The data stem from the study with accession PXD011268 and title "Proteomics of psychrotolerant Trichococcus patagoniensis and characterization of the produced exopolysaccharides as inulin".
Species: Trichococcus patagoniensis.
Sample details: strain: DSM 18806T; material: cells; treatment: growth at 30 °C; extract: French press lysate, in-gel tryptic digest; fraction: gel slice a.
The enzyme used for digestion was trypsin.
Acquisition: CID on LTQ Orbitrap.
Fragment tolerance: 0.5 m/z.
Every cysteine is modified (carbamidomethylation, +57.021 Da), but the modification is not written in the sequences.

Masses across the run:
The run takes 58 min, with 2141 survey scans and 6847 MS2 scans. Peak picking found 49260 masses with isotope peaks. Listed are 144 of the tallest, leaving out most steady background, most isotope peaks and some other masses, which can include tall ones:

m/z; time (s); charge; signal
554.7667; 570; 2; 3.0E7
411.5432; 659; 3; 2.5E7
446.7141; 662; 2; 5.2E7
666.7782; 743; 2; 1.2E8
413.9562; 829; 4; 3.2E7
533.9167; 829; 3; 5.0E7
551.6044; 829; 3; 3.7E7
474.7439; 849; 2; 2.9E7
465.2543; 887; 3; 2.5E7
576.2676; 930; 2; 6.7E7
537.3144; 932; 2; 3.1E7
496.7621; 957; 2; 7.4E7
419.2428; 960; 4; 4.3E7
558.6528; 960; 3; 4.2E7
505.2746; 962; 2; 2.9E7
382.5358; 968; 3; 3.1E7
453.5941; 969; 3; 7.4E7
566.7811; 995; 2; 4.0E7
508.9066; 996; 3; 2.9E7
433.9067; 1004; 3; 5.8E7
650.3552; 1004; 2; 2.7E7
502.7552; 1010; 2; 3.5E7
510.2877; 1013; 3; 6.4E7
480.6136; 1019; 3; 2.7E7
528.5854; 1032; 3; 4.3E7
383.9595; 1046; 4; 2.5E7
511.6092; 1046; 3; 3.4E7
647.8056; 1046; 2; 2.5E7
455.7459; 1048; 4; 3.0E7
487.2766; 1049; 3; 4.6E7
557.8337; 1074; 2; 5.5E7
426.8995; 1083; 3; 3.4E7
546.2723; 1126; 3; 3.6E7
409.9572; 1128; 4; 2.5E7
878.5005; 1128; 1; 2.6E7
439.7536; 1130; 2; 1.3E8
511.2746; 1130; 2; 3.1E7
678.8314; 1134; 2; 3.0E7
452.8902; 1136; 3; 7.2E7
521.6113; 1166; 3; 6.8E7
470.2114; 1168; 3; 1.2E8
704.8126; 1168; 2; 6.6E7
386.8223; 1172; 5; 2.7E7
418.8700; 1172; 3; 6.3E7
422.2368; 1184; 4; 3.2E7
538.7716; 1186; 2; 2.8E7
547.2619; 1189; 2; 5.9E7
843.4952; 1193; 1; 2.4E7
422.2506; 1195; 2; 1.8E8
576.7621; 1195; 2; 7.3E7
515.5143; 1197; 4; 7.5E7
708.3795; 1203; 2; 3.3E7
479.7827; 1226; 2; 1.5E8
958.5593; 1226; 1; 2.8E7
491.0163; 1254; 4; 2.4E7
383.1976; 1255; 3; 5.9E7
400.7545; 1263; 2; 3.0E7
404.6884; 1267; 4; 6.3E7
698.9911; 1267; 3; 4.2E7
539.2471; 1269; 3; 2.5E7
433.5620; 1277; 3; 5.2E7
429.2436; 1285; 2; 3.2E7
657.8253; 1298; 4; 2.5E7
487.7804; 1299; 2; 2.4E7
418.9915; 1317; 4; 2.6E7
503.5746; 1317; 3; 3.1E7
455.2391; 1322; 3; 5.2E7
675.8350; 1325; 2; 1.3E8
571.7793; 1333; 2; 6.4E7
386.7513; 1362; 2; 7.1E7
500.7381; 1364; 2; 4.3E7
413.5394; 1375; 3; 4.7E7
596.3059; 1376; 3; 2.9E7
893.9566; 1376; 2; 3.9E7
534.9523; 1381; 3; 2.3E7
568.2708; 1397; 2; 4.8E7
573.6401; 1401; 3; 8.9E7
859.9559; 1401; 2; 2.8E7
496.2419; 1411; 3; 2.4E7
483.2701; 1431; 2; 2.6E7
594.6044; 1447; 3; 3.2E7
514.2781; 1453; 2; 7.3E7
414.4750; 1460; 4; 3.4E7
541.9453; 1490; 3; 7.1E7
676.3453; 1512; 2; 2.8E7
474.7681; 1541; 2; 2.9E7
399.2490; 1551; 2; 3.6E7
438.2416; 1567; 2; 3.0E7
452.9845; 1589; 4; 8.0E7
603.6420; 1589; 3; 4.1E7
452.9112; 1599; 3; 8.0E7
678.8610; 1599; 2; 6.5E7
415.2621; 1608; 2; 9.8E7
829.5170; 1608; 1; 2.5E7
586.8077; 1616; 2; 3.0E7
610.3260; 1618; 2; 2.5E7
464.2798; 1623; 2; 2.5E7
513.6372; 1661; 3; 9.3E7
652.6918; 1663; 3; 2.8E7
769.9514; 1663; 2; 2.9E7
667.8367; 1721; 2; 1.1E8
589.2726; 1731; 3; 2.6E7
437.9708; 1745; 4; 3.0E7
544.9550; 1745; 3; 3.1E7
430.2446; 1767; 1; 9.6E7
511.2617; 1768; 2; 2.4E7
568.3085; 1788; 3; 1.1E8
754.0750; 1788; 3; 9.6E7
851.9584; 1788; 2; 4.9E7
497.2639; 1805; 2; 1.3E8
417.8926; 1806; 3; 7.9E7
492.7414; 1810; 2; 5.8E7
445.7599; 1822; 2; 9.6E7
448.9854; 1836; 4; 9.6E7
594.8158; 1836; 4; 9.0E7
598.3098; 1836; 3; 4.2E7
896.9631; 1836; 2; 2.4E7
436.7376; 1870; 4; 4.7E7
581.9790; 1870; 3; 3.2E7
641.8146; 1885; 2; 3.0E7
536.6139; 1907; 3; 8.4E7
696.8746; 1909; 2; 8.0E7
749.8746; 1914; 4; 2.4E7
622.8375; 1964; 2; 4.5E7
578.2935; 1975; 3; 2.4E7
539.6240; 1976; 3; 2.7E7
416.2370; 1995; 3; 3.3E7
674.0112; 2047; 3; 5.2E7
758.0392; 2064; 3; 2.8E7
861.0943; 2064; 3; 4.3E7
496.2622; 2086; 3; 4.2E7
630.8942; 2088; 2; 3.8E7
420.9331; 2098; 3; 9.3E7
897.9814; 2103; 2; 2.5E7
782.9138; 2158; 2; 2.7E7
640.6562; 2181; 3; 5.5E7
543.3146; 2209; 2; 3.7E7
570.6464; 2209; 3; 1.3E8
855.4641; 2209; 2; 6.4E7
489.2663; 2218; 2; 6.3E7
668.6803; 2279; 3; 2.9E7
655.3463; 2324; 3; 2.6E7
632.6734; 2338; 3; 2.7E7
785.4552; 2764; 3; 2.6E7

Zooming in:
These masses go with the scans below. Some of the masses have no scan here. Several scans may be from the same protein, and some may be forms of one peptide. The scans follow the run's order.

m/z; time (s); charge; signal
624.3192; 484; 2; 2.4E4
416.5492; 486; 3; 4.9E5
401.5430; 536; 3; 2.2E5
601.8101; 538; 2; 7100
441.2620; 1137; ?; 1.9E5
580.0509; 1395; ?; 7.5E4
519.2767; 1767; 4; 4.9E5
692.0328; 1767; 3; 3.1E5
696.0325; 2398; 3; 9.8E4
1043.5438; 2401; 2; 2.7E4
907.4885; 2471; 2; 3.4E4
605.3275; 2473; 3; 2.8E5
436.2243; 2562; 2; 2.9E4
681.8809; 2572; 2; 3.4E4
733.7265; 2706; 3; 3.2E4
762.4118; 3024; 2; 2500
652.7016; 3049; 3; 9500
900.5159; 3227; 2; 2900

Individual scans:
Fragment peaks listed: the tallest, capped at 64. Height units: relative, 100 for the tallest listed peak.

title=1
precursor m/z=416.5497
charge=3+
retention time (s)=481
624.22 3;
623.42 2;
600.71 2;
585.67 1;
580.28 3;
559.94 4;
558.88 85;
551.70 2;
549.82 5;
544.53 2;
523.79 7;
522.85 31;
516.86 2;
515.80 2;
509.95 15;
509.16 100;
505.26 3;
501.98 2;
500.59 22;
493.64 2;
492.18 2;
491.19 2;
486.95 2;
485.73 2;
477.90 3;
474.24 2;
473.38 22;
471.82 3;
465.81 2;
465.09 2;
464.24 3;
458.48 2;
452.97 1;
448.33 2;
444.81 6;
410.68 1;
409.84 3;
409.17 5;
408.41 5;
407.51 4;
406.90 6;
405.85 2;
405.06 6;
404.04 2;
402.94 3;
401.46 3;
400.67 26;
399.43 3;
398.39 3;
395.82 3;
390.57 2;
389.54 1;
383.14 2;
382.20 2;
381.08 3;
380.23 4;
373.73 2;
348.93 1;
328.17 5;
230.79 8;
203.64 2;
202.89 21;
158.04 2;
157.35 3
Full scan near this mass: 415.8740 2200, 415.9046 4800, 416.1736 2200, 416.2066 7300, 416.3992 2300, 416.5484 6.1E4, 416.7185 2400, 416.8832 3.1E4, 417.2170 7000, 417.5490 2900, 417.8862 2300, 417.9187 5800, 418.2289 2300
Candidate: MVEEAQKTPSK
Est. probability: 98%
Runners-up: -
Ions assigned: [(509.16, "y9++"), (558.88, "y10++"), (500.59, "y9-NH3++ or y9-H2O++"), (202.89, "a2"), (230.79, "b2")]

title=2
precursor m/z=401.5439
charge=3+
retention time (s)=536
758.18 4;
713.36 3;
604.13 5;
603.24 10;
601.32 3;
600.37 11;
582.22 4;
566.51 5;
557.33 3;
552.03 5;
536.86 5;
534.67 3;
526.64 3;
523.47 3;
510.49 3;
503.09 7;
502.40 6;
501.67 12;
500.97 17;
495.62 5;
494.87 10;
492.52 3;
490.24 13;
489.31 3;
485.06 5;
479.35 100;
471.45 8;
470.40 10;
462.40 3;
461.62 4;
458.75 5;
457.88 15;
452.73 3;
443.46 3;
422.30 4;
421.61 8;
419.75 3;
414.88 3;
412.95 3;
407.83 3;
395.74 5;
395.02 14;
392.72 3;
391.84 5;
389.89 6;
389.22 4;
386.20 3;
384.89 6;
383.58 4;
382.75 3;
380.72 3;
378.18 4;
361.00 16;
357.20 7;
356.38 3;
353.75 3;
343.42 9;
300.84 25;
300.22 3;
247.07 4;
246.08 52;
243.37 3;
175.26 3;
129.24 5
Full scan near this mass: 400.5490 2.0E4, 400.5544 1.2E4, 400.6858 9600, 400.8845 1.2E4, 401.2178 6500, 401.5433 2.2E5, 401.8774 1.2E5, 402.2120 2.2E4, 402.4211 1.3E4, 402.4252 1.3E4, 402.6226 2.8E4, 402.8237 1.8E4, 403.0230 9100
Candidate: AKREDLEDAR
Est. probability: 99%
Runners-up: -
Ions assigned: [(479.35, "b8++"), (246.08, "y2"), (300.84, "b5++"), (361.00, "y3"), (490.24, "y4"), (600.37, "b5"), (603.24, "y5"), (470.40, "b8-H2O++"), (421.61, "b7++"), (713.36, "b6"), (601.32, "b5 13C")]

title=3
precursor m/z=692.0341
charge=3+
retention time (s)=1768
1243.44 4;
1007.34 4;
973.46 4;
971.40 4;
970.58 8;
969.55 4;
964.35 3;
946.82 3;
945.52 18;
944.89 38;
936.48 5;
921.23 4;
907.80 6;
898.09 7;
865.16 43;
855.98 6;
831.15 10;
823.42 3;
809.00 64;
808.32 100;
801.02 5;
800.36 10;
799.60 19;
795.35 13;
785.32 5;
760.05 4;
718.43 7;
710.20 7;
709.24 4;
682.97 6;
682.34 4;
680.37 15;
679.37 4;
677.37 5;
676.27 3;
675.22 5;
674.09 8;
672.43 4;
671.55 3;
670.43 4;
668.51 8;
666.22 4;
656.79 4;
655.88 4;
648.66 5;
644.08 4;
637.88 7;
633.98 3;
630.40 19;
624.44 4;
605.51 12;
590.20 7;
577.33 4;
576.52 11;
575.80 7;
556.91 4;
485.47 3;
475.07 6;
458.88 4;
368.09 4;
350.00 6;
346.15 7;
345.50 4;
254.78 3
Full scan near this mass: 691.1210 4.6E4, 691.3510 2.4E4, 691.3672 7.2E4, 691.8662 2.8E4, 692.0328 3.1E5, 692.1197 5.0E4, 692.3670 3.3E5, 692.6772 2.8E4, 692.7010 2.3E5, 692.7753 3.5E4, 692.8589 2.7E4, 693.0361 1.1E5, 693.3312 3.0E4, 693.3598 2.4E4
Candidate: ANCLPEDKTTILKDLQSK
Est. probability: 99%
Runners-up: -
Ions assigned: [(808.32, "y14++"), (865.16, "y15++"), (944.89, "y16++ or y8"), (799.60, "y14-H2O++"), (630.40, "y16+++"), (346.15, "b3"), (590.20, "y5"), (718.43, "y6"), (921.23, "b16++"), (760.05, "y13++")]

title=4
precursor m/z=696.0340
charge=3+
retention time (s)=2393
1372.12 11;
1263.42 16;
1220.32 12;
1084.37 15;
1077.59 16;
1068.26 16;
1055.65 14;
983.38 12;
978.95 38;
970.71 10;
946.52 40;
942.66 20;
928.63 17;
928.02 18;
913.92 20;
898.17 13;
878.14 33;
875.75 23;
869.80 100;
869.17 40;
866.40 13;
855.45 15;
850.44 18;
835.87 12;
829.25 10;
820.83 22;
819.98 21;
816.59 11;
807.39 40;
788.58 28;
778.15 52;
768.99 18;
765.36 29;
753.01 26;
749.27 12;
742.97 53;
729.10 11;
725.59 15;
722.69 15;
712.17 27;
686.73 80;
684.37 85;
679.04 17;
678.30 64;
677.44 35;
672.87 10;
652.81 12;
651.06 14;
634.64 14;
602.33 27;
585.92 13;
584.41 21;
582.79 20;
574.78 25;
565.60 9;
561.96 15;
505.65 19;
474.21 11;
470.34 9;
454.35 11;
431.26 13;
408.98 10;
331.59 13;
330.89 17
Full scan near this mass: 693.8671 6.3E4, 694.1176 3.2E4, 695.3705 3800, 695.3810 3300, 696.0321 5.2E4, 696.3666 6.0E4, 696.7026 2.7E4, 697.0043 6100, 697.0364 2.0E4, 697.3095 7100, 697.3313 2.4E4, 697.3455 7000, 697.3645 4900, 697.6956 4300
Candidate: AGNLVQESVTENEIATVVGR
Est. probability: 90%
Runners-up: -
Ions assigned: [(869.80, "b17-H2O++"), (684.37, "a7"), (686.73, "b13++"), (742.97, "b14++"), (778.15, "b15++"), (677.44, "b13-H2O++"), (878.14, "b17++"), (602.33, "y6"), (712.17, "b7"), (584.41, "y6-H2O"), (819.98, "b16-H2O++"), (928.02, "b18++"), (866.40, "y16++"), (816.59, "y15++"), (829.25, "b16++")]

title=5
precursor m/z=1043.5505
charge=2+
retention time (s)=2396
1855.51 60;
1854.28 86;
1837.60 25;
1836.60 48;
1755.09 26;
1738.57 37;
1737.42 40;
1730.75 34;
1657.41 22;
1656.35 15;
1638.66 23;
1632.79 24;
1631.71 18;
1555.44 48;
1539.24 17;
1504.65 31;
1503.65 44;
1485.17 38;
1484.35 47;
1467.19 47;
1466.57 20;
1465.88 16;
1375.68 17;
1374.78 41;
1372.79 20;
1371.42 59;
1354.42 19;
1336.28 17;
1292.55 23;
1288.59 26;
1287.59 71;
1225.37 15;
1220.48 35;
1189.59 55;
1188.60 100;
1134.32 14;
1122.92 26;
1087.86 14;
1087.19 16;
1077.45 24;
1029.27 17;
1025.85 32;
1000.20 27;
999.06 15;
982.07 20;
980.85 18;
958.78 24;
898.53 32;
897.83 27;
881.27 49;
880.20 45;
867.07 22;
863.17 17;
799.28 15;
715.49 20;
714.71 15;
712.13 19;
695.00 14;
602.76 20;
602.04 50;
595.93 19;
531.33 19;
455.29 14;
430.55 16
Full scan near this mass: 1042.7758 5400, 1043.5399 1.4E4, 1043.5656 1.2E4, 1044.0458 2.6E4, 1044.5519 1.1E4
Candidate: AGNLVQESVTENEIATVVGR
Est. probability: 99%
Runners-up: -
Ions assigned: [(1188.60, "y11"), (1287.59, "y12"), (1371.42, "b13"), (1189.59, "y11 13C"), (602.04, "y6"), (881.27, "b9-NH3"), (1555.44, "b15"), (1503.65, "y14"), (1374.78, "y13"), (1730.75, "y16"), (898.53, "b9"), (1504.65, "y14 13C"), (1288.59, "y12 13C"), (1638.66, "b16-H2O"), (1466.57, "b14-H2O"), (715.49, "y7"), (712.13, "b7"), (1354.42, "b13-NH3"), (531.33, "y5"), (1631.71, "y15"), (1375.68, "y13 13C"), (1225.37, "b12-NH3"), (799.28, "b8"), (455.29, "b5")]

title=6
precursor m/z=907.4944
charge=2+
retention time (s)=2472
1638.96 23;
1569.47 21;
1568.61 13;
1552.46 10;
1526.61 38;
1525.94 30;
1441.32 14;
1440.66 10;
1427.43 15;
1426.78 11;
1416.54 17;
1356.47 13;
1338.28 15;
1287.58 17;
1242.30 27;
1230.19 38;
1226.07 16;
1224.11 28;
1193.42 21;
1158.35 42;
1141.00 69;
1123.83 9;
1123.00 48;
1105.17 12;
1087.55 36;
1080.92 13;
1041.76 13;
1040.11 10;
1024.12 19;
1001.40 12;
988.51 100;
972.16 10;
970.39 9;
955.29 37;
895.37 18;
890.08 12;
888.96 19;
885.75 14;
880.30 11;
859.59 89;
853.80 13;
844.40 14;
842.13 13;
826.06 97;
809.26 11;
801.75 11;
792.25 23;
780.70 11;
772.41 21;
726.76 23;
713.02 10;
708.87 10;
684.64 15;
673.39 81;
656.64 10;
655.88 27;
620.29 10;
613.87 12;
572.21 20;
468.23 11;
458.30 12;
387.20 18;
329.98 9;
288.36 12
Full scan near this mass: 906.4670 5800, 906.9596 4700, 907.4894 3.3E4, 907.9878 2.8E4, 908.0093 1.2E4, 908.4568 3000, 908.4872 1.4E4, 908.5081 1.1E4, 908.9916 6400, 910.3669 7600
Candidate: VIGQEEAVESVTNAVLR
Est. probability: 99%
Runners-up: -
Ions assigned: [(988.51, "y9"), (826.06, "b8"), (859.59, "y8"), (673.39, "y6"), (1158.35, "y11"), (1526.61, "b15"), (955.29, "b9"), (1087.55, "y10"), (1242.30, "b12"), (772.41, "y7"), (572.21, "y5"), (387.20, "y3"), (1287.58, "y12"), (1416.54, "y13"), (1427.43, "b14"), (1356.47, "b13"), (458.30, "y4"), (809.26, "b8-NH3"), (708.87, "y13++"), (970.39, "y9-H2O")]

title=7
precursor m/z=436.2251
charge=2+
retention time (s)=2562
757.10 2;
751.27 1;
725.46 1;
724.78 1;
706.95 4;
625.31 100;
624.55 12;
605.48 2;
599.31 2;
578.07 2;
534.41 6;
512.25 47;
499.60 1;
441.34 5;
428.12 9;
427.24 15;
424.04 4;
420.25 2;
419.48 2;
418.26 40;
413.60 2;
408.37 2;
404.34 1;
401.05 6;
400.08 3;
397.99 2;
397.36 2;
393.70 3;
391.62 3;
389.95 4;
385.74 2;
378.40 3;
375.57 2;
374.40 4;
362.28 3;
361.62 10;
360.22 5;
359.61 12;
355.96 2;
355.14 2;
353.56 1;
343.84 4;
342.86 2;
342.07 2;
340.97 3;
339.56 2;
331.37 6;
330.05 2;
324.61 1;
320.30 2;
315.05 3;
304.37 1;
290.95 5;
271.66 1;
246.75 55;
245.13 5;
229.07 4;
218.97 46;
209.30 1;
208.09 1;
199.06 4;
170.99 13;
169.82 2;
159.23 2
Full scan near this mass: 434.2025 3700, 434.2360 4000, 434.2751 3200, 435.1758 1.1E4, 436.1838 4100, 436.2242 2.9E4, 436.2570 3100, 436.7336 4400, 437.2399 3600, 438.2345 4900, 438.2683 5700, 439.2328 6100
Candidate: DMIAFFK
Est. probability: 99%
Runners-up: -
Ions assigned: [(625.31, "y5"), (246.75, "b2"), (512.25, "y4"), (218.97, "a2"), (427.24, "prec-H2O++"), (441.34, "y3"), (360.22, "b3"), (229.07, "b2-H2O")]

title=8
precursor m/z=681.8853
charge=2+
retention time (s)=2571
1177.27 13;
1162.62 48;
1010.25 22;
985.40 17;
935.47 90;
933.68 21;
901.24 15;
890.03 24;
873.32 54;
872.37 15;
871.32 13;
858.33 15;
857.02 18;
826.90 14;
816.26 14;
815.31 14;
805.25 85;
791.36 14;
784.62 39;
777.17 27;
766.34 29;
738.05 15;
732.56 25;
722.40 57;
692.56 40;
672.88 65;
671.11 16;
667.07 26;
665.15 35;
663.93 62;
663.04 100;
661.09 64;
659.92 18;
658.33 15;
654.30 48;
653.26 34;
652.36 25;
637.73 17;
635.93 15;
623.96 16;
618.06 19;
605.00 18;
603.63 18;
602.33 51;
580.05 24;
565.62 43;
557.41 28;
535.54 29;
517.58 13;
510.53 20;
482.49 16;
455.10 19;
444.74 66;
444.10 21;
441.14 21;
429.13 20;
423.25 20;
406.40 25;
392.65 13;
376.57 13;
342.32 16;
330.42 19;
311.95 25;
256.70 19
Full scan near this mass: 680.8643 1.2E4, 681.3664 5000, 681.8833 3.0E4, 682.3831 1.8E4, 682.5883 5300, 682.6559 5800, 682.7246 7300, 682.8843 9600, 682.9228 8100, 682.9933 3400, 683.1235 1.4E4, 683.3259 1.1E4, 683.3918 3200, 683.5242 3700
Candidate: IDDTILFTPLSK
Est. probability: 90%
Runners-up: -
Ions assigned: [(805.25, "y7"), (672.88, "prec-H2O++"), (692.56, "y6"), (653.26, "b6-H2O"), (444.10, "y4"), (510.53, "y9++")]

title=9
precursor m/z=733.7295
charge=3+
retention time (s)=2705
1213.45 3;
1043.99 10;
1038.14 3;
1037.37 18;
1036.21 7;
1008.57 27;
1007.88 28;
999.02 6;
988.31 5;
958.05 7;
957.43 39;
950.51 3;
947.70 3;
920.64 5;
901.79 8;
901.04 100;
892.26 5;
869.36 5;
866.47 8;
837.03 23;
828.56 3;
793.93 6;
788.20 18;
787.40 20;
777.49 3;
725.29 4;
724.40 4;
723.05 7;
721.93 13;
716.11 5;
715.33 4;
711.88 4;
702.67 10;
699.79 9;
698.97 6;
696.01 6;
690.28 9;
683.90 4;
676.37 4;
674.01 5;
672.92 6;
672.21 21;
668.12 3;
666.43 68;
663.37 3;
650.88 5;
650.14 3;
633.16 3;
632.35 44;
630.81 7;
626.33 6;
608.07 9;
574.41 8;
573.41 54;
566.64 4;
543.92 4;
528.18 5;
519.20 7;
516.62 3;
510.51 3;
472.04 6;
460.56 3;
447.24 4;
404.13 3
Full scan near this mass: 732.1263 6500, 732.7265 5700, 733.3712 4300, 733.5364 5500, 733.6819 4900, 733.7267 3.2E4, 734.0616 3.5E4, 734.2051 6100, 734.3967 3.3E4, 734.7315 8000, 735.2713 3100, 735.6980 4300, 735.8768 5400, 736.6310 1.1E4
Candidate: LATLQVELADLREESNELR
Est. probability: 99%
Runners-up: -
Ions assigned: [(901.04, "y15++"), (666.43, "y11++"), (573.41, "y9++"), (957.43, "y16++"), (1007.88, "y17++"), (837.03, "y14++"), (787.40, "y13++"), (1043.99, "y18++"), (630.81, "y10++"), (626.33, "b6")]

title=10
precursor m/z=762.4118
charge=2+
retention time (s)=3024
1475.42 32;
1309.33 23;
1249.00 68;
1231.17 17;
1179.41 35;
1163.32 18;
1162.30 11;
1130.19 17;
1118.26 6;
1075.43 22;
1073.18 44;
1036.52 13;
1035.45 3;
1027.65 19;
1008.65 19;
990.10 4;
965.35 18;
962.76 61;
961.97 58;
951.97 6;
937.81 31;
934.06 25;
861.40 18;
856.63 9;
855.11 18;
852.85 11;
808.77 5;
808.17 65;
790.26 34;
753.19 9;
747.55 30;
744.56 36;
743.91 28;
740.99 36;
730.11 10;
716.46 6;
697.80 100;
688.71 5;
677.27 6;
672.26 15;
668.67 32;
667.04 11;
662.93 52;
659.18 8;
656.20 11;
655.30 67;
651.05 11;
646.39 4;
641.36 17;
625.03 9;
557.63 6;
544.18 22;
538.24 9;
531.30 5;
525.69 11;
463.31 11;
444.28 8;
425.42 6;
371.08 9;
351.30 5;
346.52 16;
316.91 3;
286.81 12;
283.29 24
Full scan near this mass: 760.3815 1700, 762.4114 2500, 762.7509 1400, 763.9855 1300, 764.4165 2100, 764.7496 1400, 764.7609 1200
Candidate: TIFSLDMGSLIAGAK
Est. probability: 99%
Runners-up: -
Ions assigned: [(655.30, "y13++"), (808.17, "b7"), (790.26, "b7-H2O"), (1309.33, "y13"), (544.18, "b5-H2O"), (1075.43, "y11"), (1162.30, "y12"), (753.19, "prec-H2O++"), (538.24, "y11++"), (659.18, "y7 or b6-H2O"), (677.27, "b6"), (716.46, "y8"), (646.39, "y13-H2O++")]

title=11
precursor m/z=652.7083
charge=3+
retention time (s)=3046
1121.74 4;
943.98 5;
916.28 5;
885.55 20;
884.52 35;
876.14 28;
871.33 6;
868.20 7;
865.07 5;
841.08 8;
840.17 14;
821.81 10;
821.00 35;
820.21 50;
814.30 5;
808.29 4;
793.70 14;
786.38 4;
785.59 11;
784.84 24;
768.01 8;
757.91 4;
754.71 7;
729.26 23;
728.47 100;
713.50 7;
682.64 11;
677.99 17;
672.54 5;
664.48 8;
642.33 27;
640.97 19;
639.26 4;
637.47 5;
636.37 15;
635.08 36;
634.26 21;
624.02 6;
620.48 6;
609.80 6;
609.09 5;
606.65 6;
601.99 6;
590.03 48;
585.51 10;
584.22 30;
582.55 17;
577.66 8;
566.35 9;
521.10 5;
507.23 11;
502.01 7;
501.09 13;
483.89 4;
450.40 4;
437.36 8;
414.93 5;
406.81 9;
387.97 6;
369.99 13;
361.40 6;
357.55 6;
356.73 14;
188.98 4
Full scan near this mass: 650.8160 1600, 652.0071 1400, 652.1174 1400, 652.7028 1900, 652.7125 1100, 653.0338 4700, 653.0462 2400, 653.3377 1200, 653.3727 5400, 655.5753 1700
Candidate: STQAITALMNIVPEIAKR
Est. probability: 99%
Runners-up: -
Ions assigned: [(728.47, "y13++"), (820.21, "y15++"), (590.03, "y16+++"), (884.52, "y16++"), (584.22, "b6-H2O or y16-H2O+++"), (642.33, "y11++"), (784.84, "y14++"), (677.99, "y12++"), (501.09, "b5"), (507.23, "b10-H2O++"), (406.81, "y7++"), (713.50, "y6"), (450.40, "b9-H2O++"), (188.98, "b2")]

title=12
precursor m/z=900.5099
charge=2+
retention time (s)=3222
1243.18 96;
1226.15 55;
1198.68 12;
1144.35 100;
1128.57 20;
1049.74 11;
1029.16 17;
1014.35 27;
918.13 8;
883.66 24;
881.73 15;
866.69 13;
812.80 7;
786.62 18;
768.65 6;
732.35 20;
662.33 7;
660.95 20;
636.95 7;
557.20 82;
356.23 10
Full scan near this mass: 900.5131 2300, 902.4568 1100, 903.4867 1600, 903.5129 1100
Candidate: STQAITALMNIVPEIAK
Est. probability: 90%
Runners-up: -
Ions assigned: [(1144.35, "b11"), (557.20, "y5"), (1014.35, "y9 or b10-NH3"), (883.66, "y8"), (786.62, "b8"), (1198.68, "y11")]

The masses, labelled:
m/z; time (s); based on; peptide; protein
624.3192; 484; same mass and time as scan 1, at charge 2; MVEEAQKTPSK; Cd2+/Zn2+-exporting ATPase (A0A2T5IN32)
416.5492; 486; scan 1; MVEEAQKTPSK; Cd2+/Zn2+-exporting ATPase (A0A2T5IN32)
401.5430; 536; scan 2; AKREDLEDAR; clpB
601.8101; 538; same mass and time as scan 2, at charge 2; AKREDLEDAR; clpB
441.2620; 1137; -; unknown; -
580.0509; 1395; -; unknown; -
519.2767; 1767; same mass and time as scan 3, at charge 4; ANCLPEDKTTILKDLQSK; Cd2+/Zn2+-exporting ATPase (A0A2T5IN32)
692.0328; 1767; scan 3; ANCLPEDKTTILKDLQSK; Cd2+/Zn2+-exporting ATPase (A0A2T5IN32)
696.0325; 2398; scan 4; AGNLVQESVTENEIATVVGR; clpB
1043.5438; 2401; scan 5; AGNLVQESVTENEIATVVGR; clpB
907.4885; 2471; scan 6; VIGQEEAVESVTNAVLR; clpB
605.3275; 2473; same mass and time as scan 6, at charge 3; VIGQEEAVESVTNAVLR; clpB
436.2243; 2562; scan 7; DMIAFFK; Cd2+/Zn2+-exporting ATPase (A0A2T5IN32)
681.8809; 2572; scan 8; IDDTILFTPLSK; clpB
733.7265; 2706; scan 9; LATLQVELADLREESNELR; clpB
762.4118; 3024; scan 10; TIFSLDMGSLIAGAK; clpB
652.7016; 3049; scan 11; STQAITALMNIVPEIAKR; Cd2+/Zn2+-exporting ATPase (A0A2T5IN32)
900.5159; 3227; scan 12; STQAITALMNIVPEIAK; Cd2+/Zn2+-exporting ATPase (A0A2T5IN32)

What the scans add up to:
- Scans 1, 3, 7, 11 and 12: 5 peptides of Cd2+/Zn2+-exporting ATPase (C8U37_105125, A0A2T5IN32). These scans cover residues 107-124, 216-226, 456-462 and 493-510 of its 647 residues.
- Scans 2, 4, 5, 6, 8, 9 and 10: 6 peptides of Chaperone protein ClpB (clpB, A0A2T5IAE4). These scans cover residues 238-252, 443-461, 476-485, 529-548, 576-592 and 765-776 of its 873 residues.